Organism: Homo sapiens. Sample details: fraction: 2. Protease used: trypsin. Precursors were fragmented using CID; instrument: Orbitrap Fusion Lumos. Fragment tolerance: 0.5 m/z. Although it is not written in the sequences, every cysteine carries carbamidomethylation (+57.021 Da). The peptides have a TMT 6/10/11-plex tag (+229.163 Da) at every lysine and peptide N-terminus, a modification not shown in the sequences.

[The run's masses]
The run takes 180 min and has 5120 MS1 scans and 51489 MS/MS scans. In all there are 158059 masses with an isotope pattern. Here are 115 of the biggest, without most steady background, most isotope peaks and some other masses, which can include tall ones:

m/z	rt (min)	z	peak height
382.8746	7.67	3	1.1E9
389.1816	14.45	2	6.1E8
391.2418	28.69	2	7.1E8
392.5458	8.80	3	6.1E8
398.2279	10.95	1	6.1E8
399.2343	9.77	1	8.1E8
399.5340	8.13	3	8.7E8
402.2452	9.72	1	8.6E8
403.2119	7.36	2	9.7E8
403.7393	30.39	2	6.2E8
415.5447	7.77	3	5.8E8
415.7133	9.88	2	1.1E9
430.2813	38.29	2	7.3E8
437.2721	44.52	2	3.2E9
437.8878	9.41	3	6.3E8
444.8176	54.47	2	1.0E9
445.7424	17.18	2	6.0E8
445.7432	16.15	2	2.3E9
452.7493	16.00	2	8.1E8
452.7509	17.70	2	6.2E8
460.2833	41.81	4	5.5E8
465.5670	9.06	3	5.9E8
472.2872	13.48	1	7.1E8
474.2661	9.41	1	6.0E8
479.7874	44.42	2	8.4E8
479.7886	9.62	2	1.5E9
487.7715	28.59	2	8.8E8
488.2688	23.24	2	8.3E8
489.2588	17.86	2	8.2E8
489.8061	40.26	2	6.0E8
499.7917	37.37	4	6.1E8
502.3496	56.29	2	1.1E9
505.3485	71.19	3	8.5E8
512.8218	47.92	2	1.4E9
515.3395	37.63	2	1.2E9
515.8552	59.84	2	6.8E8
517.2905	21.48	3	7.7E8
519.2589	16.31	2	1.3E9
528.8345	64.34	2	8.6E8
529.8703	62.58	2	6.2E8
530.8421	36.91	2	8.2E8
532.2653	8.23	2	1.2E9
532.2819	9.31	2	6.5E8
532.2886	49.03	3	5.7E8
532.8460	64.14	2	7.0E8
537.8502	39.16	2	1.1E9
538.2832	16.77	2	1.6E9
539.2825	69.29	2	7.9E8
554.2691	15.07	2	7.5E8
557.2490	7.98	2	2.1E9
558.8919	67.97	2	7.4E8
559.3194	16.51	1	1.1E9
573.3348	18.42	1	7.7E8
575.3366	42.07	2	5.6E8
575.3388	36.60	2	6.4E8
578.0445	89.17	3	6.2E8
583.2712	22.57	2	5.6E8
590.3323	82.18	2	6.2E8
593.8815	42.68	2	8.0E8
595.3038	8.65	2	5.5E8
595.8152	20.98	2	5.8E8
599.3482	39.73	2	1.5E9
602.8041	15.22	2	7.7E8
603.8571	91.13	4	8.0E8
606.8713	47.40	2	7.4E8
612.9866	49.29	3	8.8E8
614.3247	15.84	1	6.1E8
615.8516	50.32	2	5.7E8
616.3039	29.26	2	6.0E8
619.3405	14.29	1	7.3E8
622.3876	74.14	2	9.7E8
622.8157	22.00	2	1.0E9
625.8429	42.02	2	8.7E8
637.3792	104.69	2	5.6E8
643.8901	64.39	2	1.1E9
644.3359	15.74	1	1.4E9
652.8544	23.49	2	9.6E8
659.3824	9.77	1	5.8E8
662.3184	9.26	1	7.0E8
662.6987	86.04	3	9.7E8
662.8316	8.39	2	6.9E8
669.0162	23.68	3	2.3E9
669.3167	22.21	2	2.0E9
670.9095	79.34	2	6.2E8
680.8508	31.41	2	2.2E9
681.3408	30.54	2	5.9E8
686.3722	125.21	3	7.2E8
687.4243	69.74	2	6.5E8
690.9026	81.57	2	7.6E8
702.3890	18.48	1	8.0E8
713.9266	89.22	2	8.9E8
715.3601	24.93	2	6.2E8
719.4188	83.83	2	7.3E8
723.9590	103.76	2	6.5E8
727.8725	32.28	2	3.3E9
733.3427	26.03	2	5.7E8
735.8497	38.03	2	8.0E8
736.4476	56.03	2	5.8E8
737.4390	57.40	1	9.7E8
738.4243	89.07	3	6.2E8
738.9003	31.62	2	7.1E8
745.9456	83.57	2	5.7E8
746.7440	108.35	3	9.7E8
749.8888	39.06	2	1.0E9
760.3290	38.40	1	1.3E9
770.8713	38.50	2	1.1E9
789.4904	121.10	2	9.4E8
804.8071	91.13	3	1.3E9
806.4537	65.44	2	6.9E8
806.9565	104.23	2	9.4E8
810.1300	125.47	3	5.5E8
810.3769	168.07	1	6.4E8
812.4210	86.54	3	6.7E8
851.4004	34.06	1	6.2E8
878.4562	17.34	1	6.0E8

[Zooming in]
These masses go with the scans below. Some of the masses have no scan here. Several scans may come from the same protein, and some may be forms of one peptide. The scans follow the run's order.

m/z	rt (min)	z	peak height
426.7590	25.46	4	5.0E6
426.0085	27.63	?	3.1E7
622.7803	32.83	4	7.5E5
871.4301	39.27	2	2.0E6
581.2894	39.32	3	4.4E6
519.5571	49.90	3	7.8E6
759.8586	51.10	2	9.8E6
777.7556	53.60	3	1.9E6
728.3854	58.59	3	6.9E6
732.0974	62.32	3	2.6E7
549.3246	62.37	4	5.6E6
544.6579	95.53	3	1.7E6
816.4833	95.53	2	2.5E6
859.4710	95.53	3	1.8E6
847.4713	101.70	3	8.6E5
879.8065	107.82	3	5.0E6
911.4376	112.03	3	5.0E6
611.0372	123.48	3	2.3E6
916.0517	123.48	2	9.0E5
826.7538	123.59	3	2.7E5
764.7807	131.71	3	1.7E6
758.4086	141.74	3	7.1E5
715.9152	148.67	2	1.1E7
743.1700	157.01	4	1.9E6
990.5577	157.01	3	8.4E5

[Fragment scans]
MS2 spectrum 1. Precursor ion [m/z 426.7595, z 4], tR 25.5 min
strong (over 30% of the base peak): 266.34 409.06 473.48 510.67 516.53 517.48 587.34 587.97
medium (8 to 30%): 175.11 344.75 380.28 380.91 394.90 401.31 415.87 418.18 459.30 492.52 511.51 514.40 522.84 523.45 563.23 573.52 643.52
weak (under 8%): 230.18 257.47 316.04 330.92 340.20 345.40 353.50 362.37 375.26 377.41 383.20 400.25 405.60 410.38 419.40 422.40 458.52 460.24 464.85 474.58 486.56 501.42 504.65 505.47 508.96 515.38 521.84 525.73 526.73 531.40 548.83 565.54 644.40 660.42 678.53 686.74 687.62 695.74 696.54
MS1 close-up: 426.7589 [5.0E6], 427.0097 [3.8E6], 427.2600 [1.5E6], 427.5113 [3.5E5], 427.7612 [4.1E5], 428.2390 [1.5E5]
Putative peptide: TKQEVEISRR (confidence 0.99)
Protein: Ubiquitin carboxyl-terminal hydrolase 10 (USP10, Q14694)
Marked peaks:
mz,ion
175.11,y1
266.34,y4(2+)
344.75,b2(2+)
380.28,y6(2+)
401.31,y3-17
409.06,b3(2+)
418.18,y3
473.48,b4(2+)
510.67,b9(3+)
522.84,b5(2+)
531.40,y4
587.34,b6(2+)

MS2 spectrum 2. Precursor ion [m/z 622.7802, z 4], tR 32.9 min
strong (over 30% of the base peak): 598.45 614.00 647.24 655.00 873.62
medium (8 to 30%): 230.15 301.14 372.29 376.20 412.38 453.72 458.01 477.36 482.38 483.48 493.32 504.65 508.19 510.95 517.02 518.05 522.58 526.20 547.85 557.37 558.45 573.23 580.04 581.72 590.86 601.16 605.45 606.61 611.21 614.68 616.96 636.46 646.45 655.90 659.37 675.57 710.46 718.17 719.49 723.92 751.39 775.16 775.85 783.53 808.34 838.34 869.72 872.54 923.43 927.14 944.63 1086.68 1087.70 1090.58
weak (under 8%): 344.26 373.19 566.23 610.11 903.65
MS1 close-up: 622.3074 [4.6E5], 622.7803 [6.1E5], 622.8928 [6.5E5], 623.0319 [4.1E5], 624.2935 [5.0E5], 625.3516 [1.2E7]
Putative peptide: YDQDGDQELTEHEHQQMR (confidence 0.99)
Protein: Polycystin-2 (PKD2, Q13563)
Marked peaks:
mz,ion
508.19,b2
547.85,y8(2+)
598.45,y9(2+)
636.46,b3
647.24,b9(2+)
655.00,y10(2+)
719.49,y11(2+)
751.39,b4
783.53,y12(2+)
808.34,b5
869.72,y14(2+)
923.43,b6
927.14,y15(2+)

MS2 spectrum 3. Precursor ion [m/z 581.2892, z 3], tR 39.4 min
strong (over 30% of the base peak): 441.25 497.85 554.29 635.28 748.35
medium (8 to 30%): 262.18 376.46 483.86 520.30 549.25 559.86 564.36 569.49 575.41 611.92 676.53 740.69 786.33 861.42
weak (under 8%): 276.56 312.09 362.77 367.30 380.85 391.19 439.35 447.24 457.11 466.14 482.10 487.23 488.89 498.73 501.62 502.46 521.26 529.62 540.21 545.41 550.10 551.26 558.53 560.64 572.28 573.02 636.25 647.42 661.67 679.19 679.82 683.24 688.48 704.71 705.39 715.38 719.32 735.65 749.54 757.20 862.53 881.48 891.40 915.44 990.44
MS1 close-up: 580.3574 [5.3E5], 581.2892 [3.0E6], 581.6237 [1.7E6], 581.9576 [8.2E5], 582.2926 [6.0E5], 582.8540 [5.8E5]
Putative peptide: HQGAEELLDEESR (confidence 0.99)
Protein: Coiled-coil domain-containing protein 93 (CCDC93, Q567U6)
Marked peaks:
mz,ion
262.18,y2
367.30,b1
391.19,y3
441.25,b6(2+)
497.85,b7(2+)
520.30,y4
521.26,y4+i
554.29,b8(2+)
575.41,p-18(3+)
611.92,b9(2+)
635.28,y5
636.25,y5+i
676.53,b10(2+)
688.48,y12(2+)
740.69,b11(2+)
748.35,y6
749.54,y6+i
861.42,y7
862.53,y7+i
881.48,b6
990.44,y8

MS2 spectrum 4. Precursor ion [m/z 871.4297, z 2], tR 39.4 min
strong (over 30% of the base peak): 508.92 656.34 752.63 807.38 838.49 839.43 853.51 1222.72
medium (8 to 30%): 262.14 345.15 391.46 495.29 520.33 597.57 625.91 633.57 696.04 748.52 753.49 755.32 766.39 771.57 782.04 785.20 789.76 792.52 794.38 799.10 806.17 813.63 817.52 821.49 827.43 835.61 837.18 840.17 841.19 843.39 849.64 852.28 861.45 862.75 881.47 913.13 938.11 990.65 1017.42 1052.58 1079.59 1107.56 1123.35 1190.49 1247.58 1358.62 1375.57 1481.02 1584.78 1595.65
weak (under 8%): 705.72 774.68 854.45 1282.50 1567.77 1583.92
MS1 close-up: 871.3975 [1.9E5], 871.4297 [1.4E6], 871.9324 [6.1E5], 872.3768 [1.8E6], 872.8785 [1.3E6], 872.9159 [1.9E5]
The same neutral mass as scan 3, at another charge and at about the same time. The peaks in common include scan 3's b6, y2, y3, y4, y6, y7 and y8.
Putative peptide: HQGAEELLDEESR (confidence 0.99)
Protein: Coiled-coil domain-containing protein 93 (CCDC93, Q567U6)
Marked peaks:
mz,ion
262.14,y2
391.46,y3
495.29,b2
520.33,y4
748.52,y6
752.63,b5
753.49,b5+i
843.39,y7-18
861.45,y7
862.75,p-18(2+)
881.47,b6
990.65,y8
1107.56,b8
1190.49,y10
1222.72,b9
1247.58,y11
1358.62,y12-17
1375.57,y12
1567.77,b12

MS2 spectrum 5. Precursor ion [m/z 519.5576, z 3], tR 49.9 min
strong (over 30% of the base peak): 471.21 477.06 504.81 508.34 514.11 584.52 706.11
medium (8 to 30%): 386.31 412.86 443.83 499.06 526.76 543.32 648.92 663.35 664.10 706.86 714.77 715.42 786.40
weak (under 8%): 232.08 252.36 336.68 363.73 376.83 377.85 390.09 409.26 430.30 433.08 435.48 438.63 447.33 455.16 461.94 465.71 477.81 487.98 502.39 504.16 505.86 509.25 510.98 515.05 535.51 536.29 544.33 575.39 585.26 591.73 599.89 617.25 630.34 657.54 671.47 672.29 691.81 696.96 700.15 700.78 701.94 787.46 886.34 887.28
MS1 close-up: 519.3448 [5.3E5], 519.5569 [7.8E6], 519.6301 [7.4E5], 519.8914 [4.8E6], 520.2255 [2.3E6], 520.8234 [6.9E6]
Putative peptide: EALQDVEDENQ + a calcium ion in place of two protons (+37.947 Da) (site open) (confidence 0.90)
Protein: 14-3-3 protein epsilon (YWHAE, P62258)
Marked peaks:
mz,ion
390.09,y3
430.30,b2
526.76,b7(2+)
543.32,b3
584.52,b8(2+)
648.92,b9(2+)
671.47,b4
672.29,y5
706.11,b10(2+)
786.40,b5
787.46,b5+i
886.34,y7
887.28,y7+i

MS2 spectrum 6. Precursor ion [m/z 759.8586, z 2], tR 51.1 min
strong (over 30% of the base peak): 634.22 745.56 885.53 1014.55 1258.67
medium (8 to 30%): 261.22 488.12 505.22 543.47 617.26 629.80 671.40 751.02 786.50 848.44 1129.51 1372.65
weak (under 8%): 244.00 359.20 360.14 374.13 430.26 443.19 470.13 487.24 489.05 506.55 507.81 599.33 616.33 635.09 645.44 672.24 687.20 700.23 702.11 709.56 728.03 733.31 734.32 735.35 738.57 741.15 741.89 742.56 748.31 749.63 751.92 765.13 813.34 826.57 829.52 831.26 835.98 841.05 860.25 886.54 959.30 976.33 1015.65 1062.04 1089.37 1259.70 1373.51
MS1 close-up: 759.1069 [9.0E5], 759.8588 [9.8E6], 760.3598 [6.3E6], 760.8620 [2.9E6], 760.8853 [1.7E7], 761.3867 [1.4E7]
Compared with scan 5, this peptide measures about 37.95 Da lighter. The peaks in common include that scan's b2, b3, b4 and b5. Moved by the same mass: scan 5's y5 to 634.22, y7 to 848.44.
Putative peptide: EALQDVEDENQ (confidence 0.99)
Protein: 14-3-3 protein epsilon (YWHAE, P62258)
Marked peaks:
mz,ion
261.22,y2
359.20,b1
430.26,b2
487.24,y4-18
488.12,y4-17
505.22,y4
543.47,b3
616.33,y5-18
617.26,y5-17
634.22,y5
635.09,y5+i
671.40,b4
672.24,b4+i
733.31,y6
751.02,p-18(2+)
786.50,b5
831.26,y7-17
848.44,y7
885.53,b6
886.54,b6+i
959.30,y8-17
976.33,y8
1014.55,b7
1015.65,b7+i
1129.51,b8
1258.67,b9
1259.70,b9+i
1372.65,b10
1373.51,b10+i

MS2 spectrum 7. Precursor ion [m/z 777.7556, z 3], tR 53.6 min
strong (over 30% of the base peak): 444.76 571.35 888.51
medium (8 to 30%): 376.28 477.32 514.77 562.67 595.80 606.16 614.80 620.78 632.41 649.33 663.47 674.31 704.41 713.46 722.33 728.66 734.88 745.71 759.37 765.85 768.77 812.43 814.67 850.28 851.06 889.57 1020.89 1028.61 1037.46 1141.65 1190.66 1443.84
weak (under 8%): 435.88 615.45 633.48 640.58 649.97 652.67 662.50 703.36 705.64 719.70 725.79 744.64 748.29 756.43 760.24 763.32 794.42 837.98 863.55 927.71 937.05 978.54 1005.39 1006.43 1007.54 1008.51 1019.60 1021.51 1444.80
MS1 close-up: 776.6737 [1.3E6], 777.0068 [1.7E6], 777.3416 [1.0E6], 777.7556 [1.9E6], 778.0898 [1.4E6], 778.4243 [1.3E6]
Putative peptide: LTSTPGNQISSQPQGETK (confidence 0.99)
Protein: DNA helicase MCM9 (MCM9, Q9NXL9)
Marked peaks:
mz,ion
376.28,y1
444.76,y6(2+)
477.32,y2
514.77,b8(2+)
571.35,b9(2+)
595.80,y9(2+)
614.80,b10(2+)
632.41,b4
633.48,b4+i
649.33,b11-18(2+)
652.67,y10(2+)
663.47,y4
713.46,b12-18(2+)
722.33,b12(2+)
850.28,y14(2+)
863.55,b15(2+)
888.51,y6
889.57,y6+i
978.54,b17(2+)
1028.61,b8
1141.65,b9
1190.66,y9
1443.84,b12
1444.80,b12+i

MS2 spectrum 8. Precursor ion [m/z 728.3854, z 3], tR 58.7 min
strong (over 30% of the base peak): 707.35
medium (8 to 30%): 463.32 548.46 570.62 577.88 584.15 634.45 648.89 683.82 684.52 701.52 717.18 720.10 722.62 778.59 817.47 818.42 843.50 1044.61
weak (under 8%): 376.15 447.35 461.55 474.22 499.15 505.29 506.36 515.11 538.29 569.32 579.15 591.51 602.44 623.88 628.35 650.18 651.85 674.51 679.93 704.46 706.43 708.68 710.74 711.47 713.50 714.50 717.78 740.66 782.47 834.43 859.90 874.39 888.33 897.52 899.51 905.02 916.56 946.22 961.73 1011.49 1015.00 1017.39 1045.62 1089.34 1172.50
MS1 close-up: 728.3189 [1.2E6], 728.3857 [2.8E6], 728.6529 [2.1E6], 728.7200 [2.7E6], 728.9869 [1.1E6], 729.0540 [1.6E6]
Putative peptide: TM[Oxidation]LPGEHQQVLSNLQSR (confidence 0.99)
Protein: Dystonin (DST, Q03001)
Marked peaks:
mz,ion
570.62,b8(2+)
577.88,y10-18(2+)
591.51,b3
634.45,b9(2+)
683.82,b10(2+)
704.46,y6
720.10,y12(2+)
722.62,p-18(3+)
817.47,y7
818.42,y7+i
874.39,b6
897.52,b14(2+)
916.56,y8
961.73,b15(2+)
1011.49,b7
1044.61,y9
1045.62,y9+i

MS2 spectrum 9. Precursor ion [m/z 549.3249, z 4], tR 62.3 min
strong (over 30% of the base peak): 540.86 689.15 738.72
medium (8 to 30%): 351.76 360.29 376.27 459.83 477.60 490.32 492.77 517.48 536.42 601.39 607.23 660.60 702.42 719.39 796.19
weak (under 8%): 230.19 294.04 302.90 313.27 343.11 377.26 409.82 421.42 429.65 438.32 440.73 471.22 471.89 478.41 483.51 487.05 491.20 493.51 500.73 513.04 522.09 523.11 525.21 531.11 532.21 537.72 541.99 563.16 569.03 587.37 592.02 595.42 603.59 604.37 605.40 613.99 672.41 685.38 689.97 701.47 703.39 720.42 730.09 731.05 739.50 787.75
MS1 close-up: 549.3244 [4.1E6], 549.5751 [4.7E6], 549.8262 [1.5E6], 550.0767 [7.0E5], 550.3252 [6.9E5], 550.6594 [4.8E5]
Putative peptide: KLAAVTYNGVDNNK (confidence 0.99)
Protein: Septin-7 (SEPTIN7, Q16181)
Marked peaks:
mz,ion
360.29,y4(2+)
376.27,y1
377.26,y1+i
490.32,y2
491.20,y2+i
660.60,b8(2+)
689.15,b9(2+)
701.47,y4-18
702.42,y4-17
703.39,y4-17+i
719.39,y4
720.42,y4+i
738.72,b10(2+)
796.19,b11(2+)

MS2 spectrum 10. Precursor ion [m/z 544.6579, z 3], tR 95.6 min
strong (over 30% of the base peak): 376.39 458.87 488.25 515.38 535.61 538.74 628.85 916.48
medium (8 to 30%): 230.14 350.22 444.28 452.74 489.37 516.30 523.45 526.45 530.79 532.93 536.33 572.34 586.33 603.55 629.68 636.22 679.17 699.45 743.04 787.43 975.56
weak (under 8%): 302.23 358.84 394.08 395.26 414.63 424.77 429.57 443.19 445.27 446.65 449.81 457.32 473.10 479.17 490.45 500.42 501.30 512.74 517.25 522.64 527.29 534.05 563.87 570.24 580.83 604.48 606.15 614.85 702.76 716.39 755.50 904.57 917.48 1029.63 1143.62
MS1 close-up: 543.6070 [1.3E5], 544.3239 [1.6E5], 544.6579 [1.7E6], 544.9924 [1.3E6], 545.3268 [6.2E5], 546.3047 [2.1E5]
Putative peptide: TVEDLELNIK (confidence 0.98)
Protein: Polyunsaturated fatty acid lipoxygenase ALOX15B (ALOX15B, O15296)
Marked peaks:
mz,ion
302.23,y3(2+)
358.84,y4(2+)
376.39,y1
449.81,b6-18(2+)
458.87,b6(2+)
489.37,y2
490.45,y2+i
515.38,b7(2+)
538.74,p-18(3+)
572.34,b8(2+)
586.33,y3-17
603.55,y3
604.48,y3+i
628.85,b9(2+)
699.45,y4-17
716.39,y4
787.43,b5
916.48,b6
917.48,b6+i
1029.63,b7
1143.62,b8

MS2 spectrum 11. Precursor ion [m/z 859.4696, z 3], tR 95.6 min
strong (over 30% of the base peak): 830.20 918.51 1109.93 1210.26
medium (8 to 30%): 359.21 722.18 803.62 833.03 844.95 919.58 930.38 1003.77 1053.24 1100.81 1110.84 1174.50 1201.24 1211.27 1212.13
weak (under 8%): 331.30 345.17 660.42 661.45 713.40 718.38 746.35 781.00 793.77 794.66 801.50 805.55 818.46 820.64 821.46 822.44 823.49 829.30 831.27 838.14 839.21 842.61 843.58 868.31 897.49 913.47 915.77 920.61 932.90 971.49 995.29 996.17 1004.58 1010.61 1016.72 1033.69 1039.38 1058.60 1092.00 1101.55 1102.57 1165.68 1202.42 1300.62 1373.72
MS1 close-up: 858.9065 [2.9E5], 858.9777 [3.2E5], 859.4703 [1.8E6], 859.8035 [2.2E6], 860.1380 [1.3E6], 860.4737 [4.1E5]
Putative peptide: EPTGVEENKTDSLFVLPSR (confidence 0.99)
Protein: E3 ubiquitin-protein ligase RBBP6 (RBBP6, Q7Z6E9)
Marked peaks:
mz,ion
331.30,a1
359.21,y3 or b1
713.40,b5
718.38,y6
722.18,b9(2+)
746.35,y11(2+)
803.62,y12(2+)
830.20,b11(2+)
918.51,y8
919.58,y8+i
930.38,b13(2+)
971.49,b7
1003.77,b14(2+)
1010.61,y16(2+)
1033.69,y9
1053.24,b15(2+)
1100.81,b16-18(2+) or y18-18(2+)
1109.93,y18(2+) or b16(2+)

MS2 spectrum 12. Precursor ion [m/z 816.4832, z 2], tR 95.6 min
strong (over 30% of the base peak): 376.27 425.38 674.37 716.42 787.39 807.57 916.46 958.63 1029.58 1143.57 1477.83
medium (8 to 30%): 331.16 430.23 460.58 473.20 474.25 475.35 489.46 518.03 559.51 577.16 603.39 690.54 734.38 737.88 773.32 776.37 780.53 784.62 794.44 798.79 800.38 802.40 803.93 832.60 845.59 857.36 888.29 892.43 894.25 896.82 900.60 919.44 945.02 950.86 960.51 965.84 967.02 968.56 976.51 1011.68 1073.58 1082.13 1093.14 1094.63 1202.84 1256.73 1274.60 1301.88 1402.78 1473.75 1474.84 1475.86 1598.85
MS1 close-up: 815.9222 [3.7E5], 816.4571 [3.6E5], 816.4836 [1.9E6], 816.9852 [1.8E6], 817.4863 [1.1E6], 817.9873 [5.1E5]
Same neutral mass as scan 10, at another charge and at about the same time. The peaks in common include scan 10's b5, b6, b7, b8, y1, y2, y3 and y4.
Putative peptide: TVEDLELNIK (confidence 0.99)
Protein: Polyunsaturated fatty acid lipoxygenase ALOX15B (ALOX15B, O15296)
Marked peaks:
mz,ion
331.16,b1
376.27,y1
430.23,b2
489.46,y2
603.39,y3
674.37,b4
716.42,y4
787.39,b5
807.57,p-18(2+)
845.59,y5
916.46,b6
958.63,y6
1029.58,b7
1073.58,y7
1143.57,b8
1256.73,b9
1301.88,y9

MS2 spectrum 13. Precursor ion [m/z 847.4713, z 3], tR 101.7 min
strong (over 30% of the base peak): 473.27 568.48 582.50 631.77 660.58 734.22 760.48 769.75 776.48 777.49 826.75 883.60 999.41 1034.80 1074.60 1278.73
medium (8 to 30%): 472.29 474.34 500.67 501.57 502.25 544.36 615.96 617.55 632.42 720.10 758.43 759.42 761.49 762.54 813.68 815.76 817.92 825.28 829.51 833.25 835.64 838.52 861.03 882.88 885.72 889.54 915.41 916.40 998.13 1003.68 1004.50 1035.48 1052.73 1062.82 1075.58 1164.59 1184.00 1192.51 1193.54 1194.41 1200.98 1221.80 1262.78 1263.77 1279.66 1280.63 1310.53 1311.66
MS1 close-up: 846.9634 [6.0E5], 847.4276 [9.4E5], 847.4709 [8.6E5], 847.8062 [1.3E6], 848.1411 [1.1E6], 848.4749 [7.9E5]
Putative peptide: KNLEGYVGFANLPNQVYR (confidence 0.99)
Protein: Septin-7 (SEPTIN7, Q16181)
Marked peaks:
mz,ion
582.50,b6(2+)
660.58,b8(2+)
734.22,b9(2+)
758.43,y6-18
759.42,y6-17
760.48,b10-18(2+)
769.75,b10(2+)
776.48,y6
777.49,y6+i
826.75,b11(2+)
889.54,y7
1003.68,y8
1004.50,y8+i
1052.73,b15(2+)
1074.60,y9
1075.58,y9+i
1184.00,b17(2+)
1221.80,y10
1262.78,b7
1278.73,y11
1279.66,y11+i

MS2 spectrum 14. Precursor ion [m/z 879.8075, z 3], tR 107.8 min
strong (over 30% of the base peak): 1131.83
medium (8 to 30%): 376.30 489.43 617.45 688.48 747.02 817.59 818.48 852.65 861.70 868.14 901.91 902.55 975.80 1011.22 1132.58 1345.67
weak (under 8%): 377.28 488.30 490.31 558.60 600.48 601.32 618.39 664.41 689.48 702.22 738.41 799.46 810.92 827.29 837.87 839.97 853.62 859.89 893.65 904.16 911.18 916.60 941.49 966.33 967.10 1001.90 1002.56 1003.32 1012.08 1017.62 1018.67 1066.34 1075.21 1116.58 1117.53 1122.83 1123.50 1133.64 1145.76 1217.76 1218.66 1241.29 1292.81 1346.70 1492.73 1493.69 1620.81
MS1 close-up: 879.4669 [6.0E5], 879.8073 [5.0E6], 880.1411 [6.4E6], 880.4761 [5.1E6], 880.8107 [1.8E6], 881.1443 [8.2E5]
Putative peptide: LEESSNNLTQFQTVEAQLK (confidence 0.99)
Protein: Dystonin (DST, Q03001)
Marked peaks:
mz,ion
376.30,y1
377.28,y1+i
489.43,y2
490.31,y2+i
617.45,y3
618.39,y3+i
664.41,b10-18(2+)
688.48,y4
689.48,y4+i
747.02,b11(2+)
799.46,y5-18
810.92,b12(2+)
817.59,y5
818.48,y5+i
852.65,b13-18(2+)
861.70,b13(2+)
901.91,b14-18(2+)
911.18,b14(2+)
916.60,y6
975.80,y15(2+) or b15(2+)
1011.22,b16(2+)
1017.62,y7
1018.67,y7+i
1116.58,b8
1117.53,b8+i
1131.83,b18(2+)
1145.76,y8
1217.76,b9
1218.66,b9+i
1292.81,y9
1345.67,b10
1346.70,b10+i
1492.73,b11
1493.69,b11+i
1620.81,b12

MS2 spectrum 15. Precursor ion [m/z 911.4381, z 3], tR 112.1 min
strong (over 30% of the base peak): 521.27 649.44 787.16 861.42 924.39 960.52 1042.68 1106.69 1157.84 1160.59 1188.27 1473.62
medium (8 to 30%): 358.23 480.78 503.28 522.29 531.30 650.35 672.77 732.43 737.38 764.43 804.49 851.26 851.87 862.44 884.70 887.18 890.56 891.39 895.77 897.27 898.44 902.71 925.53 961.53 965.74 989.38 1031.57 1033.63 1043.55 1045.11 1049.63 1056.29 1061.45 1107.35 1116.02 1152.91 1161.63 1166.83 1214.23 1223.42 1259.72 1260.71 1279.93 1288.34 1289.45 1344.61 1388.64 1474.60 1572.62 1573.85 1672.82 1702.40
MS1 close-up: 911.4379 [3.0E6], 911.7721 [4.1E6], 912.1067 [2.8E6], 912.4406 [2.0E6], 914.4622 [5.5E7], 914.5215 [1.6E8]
Putative peptide: QYPWGVAEVEN[Ammonia-loss]GEHCDFTILR (confidence 0.70)
Protein: Septin-7 (SEPTIN7, Q16181), if the peptide is right
Marked peaks:
mz,ion
358.23,b1
480.78,b6(2+)
503.28,b2-18
521.27,b2
522.29,b2+i
531.30,y8(2+)
649.44,y5
650.35,y5+i
672.77,y11(2+)
737.38,y12(2+)
764.43,y6
787.16,y13(2+)
804.49,b4
851.26,y14(2+)
861.42,b5
862.44,b5+i
887.18,y15(2+)
924.39,y7
925.53,y7+i
960.52,b6
961.53,b6+i
1031.57,b7
1033.63,b16-18(2+)
1042.68,b16(2+)
1061.45,y8
1106.69,y19(2+)
1116.02,b17(2+)
1160.59,b8
1161.63,b8+i
1166.83,b18(2+)
1188.27,y20(2+)
1214.23,b19-18(2+)
1223.42,b19(2+)
1259.72,b9
1260.71,b9+i
1279.93,b20(2+)
1344.61,y11
1388.64,b10
1473.62,y12
1474.60,y12+i
1572.62,y13

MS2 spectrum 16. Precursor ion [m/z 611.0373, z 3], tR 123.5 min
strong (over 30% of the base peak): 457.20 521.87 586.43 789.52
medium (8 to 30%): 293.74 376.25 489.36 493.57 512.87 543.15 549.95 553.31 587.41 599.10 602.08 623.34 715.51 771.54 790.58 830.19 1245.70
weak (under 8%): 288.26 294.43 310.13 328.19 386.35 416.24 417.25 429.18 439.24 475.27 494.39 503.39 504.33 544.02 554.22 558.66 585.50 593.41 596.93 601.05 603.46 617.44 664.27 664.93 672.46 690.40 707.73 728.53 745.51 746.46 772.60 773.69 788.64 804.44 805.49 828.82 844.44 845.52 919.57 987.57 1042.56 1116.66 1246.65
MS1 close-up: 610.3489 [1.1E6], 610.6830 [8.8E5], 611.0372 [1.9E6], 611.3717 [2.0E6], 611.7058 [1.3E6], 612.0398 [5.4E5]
Putative peptide: LFLSVPTEEPLK (confidence 0.99)
Protein: GRAM domain-containing protein 2B (GRAMD2B, Q96HH9)
Marked peaks:
mz,ion
293.74,y3(2+)
376.25,y1
489.36,y2
512.87,y7-18(2+)
521.87,y7(2+)
549.95,b8-18(2+)
585.50,b3-18
586.43,y3
587.41,y3+i
603.46,b3
623.34,b9(2+)
690.40,b4
715.51,y4
728.53,b11(2+)
771.54,b5-18
772.60,b5-18+i
789.52,b5
790.58,b5+i
844.44,y5
987.57,b7
1042.56,y7
1116.66,b8
1245.70,b9
1246.65,b9+i

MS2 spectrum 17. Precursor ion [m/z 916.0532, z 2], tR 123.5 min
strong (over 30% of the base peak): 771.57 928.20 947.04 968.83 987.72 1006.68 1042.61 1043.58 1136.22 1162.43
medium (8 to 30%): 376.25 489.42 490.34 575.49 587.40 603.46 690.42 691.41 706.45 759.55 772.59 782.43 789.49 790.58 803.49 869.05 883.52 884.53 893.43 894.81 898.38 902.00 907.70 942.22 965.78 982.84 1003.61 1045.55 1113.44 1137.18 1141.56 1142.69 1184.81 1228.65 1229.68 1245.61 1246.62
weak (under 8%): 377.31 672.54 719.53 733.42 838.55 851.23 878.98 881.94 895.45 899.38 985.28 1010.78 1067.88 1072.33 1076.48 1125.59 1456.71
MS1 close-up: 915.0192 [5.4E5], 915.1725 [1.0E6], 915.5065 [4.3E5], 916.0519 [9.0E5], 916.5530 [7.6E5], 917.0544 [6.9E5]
The same neutral mass as scan 16, in a different charge state and at about the same time. The peaks in common include scan 16's b3, b4, b5, b7, b9, y1, y2 and y7.
Putative peptide: LFLSVPTEEPLK (confidence 0.99)
Protein: GRAM domain-containing protein 2B (GRAMD2B, Q96HH9)
Marked peaks:
mz,ion
376.25,y1
489.42,y2
490.34,b2
575.49,a3
603.46,b3
672.54,b4-18
690.42,b4
771.57,b5-18
772.59,b5-18+i
789.49,b5
987.72,b7
1042.61,y7
1141.56,y8
1228.65,y9
1245.61,b9

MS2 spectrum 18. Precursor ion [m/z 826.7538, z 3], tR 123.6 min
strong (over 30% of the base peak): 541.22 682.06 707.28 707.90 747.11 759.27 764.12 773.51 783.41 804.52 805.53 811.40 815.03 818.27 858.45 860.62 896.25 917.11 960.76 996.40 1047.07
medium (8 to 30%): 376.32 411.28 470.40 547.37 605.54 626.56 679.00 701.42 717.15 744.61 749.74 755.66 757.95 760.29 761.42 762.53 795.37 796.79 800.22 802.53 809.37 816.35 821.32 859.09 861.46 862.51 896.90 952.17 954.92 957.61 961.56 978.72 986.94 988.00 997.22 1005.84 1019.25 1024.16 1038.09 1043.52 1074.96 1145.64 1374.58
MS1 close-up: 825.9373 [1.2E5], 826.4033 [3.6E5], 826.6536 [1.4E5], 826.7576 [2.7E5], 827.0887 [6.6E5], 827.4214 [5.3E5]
Putative peptide: unknown

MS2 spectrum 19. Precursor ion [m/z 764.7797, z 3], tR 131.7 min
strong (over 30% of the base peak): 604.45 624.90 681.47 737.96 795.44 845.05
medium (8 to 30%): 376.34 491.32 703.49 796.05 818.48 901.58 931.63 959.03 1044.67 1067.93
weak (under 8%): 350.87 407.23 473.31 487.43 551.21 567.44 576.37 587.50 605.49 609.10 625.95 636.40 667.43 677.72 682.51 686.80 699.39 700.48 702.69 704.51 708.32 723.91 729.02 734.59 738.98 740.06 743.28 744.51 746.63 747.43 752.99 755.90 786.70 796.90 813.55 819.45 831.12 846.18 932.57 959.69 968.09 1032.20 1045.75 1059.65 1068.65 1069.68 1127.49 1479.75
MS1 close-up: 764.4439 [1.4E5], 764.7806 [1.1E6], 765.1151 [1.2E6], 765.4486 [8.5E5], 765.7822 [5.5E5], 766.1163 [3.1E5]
Putative peptide: KLICCDILDVLDK (confidence 0.99)
Protein: 14-3-3 protein epsilon (YWHAE, P62258)
Marked peaks:
mz,ion
350.87,b2(2+)
376.34,y1
473.31,y2-18
487.43,b4(2+)
491.32,y2
567.44,b5(2+)
587.50,b1
604.45,y3
605.49,y3+i
624.90,b6(2+)
681.47,b7(2+)
703.49,y4
704.51,y4+i
737.96,b8(2+)
795.44,b9(2+)
813.55,b3
818.48,y5
819.45,y5+i
845.05,b10(2+)
901.58,b11(2+)
931.63,y6
932.57,y6+i
959.03,b12(2+)
1044.67,y7
1045.75,y7+i
1479.75,y10

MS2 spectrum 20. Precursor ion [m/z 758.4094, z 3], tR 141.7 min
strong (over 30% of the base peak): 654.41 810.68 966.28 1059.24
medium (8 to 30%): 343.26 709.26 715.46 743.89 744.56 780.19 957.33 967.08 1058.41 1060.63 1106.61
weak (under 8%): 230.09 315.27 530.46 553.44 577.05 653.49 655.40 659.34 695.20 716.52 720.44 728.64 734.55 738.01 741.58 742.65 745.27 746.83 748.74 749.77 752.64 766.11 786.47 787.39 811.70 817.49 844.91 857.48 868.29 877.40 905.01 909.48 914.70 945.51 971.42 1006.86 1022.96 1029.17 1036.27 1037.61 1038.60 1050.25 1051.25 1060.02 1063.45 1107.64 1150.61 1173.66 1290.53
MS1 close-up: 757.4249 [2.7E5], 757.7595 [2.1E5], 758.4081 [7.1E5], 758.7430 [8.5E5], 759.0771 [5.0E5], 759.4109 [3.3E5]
Putative peptide: none found

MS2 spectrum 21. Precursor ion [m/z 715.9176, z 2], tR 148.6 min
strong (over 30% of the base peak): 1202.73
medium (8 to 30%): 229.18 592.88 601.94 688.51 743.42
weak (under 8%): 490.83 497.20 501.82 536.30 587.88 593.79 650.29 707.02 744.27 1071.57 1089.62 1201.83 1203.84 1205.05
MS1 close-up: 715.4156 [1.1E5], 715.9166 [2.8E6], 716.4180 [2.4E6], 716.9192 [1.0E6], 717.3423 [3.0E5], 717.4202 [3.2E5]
Putative peptide: IVFVPGCSIPL (confidence 0.85)
Protein: Arginine--tRNA ligase, cytoplasmic (RARS1, P54136)
Marked peaks:
mz,ion
229.18,y2
688.51,b4
743.42,y7
744.27,y7+i
1071.57,b8-18
1089.62,b8
1202.73,b9
1203.84,b9+i

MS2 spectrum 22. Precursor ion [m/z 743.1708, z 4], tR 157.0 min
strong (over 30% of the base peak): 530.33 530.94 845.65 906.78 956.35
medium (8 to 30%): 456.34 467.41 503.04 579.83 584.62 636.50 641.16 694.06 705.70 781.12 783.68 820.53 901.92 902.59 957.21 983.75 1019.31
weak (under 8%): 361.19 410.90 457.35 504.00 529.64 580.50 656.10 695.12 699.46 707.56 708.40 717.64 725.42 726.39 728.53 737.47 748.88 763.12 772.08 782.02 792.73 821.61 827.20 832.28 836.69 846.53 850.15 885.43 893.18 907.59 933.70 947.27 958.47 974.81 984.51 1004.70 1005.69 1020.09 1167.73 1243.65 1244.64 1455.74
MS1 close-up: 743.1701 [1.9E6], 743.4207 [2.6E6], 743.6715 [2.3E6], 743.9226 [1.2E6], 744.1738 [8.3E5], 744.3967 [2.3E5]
Putative peptide: ILPPGLLAYLESSDLVPEKDADR (confidence 0.99)
Protein: DnaJ homolog subfamily C member 13 (DNAJC13, O75165)
Marked peaks:
mz,ion
456.34,b2
457.35,b2+i
467.41,b7(2+)
503.04,b8(2+)
530.33,y7(2+)
579.83,y8(2+)
584.62,b9(2+)
636.50,y9(2+)
641.16,b10(2+)
656.10,y15(3+)
694.06,y10(2+)
705.70,b11(2+)
707.56,b5
708.40,b5+i
717.64,y17(3+)
737.47,y11(2+)
781.12,y12(2+)
783.68,b13-18(2+)
820.53,b6
821.61,b6+i
845.65,y13(2+)
850.15,b14(2+)
901.92,y14(2+)
906.78,b15(2+)
933.70,b7
956.35,b16(2+)
983.75,y15(2+)
1019.31,y16(2+)
1167.73,b9

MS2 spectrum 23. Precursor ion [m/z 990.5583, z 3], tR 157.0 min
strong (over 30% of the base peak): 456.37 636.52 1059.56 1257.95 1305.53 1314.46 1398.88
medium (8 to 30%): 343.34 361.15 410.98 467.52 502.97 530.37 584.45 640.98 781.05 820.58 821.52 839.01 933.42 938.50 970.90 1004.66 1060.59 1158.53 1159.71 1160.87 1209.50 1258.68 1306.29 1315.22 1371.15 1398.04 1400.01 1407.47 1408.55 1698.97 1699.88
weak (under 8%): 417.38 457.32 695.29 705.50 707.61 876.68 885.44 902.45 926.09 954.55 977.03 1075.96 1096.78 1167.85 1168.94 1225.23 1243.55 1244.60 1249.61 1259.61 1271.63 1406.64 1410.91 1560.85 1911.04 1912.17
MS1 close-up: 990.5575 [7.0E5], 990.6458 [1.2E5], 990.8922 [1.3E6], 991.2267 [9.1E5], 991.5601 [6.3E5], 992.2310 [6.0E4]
The same neutral mass as scan 22, in a different charge state and at about the same time. Shared peaks include scan 22's b8(2+), b9, b9(2+), b10(2+), b11(2+), y7(2+), y9(2+) and y12(2+).
Putative peptide: ILPPGLLAYLESSDLVPEKDADR (confidence 0.99)
Protein: DnaJ homolog subfamily C member 13 (DNAJC13, O75165)
Marked peaks:
mz,ion
343.34,b1
361.15,y3
410.98,b6(2+)
417.38,y5(2+)
456.37,b2
457.32,b2+i
467.52,b7(2+)
502.97,b8(2+)
530.37,y7(2+)
584.45,b9(2+)
636.52,y9(2+)
640.98,b10(2+)
705.50,b11(2+)
707.61,b5
781.05,y12(2+)
820.58,b6
821.52,b6+i
839.01,y21(3+)
876.68,y22(3+)
902.45,y14(2+)
1004.66,b8
1059.56,y7
1060.59,y7+i
1158.53,y8
1159.71,y8+i
1160.87,y19(2+)
1167.85,b9
1168.94,b9+i
1209.50,y20(2+)
1257.95,y21(2+)
1271.63,y9
1305.53,b20(2+)
1314.46,y22(2+)
1398.04,b22(2+)
1560.85,y12
1698.97,b14
1699.88,b14+i
1911.04,b16
1912.17,b16+i

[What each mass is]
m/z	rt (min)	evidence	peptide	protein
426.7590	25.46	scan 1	TKQEVEISRR	USP10
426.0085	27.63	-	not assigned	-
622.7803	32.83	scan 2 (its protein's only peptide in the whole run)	YDQDGDQELTEHEHQQMR	PKD2 (rests on one peptide)
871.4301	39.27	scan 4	HQGAEELLDEESR	CCDC93
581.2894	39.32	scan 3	HQGAEELLDEESR	CCDC93
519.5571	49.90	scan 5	EALQDVEDENQ with a calcium ion in place of two protons (+37.947 Da); the site is not settled	YWHAE
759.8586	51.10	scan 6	EALQDVEDENQ	YWHAE
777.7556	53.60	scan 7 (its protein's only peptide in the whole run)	LTSTPGNQISSQPQGETK	MCM9 (rests on one peptide)
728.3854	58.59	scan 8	TM[Oxidation]LPGEHQQVLSNLQSR	DST
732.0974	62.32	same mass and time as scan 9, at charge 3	KLAAVTYNGVDNNK	SEPTIN7
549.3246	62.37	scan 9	KLAAVTYNGVDNNK	SEPTIN7
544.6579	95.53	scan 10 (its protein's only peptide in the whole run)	TVEDLELNIK	ALOX15B (rests on one peptide)
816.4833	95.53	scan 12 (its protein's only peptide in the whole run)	TVEDLELNIK	ALOX15B (rests on one peptide)
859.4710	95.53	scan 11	EPTGVEENKTDSLFVLPSR	RBBP6
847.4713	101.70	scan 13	KNLEGYVGFANLPNQVYR	SEPTIN7
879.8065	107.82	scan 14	LEESSNNLTQFQTVEAQLK	DST
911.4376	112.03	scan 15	QYPWGVAEVEN[Ammonia-loss]GEHCDFTILR (uncertain)	SEPTIN7, if the peptide is right
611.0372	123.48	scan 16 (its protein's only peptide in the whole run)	LFLSVPTEEPLK	GRAMD2B (rests on one peptide)
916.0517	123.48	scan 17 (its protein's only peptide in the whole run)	LFLSVPTEEPLK	GRAMD2B (rests on one peptide)
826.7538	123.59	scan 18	not assigned	-
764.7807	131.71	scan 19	KLICCDILDVLDK	YWHAE
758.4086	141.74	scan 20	not assigned	-
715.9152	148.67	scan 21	IVFVPGCSIPL	RARS1
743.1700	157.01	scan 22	ILPPGLLAYLESSDLVPEKDADR	DNAJC13
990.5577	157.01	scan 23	ILPPGLLAYLESSDLVPEKDADR	DNAJC13

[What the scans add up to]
- Scans 5, 6 and 19: 2 peptides of 14-3-3 protein epsilon (YWHAE, P62258). These scans cover residues 94-106 and 245-255 of its 255 residues.
- Scans 8 and 14: 2 peptides of Dystonin (DST, Q03001). These scans cover residues 999-1015 and 4620-4638 of its 7570 residues.
- Scans 9 and 13: 2 peptides of Septin-7 (SEPTIN7, Q16181). These scans cover residues 25-42 and 313-326 of its 437 residues. Scan 15 may belong here too.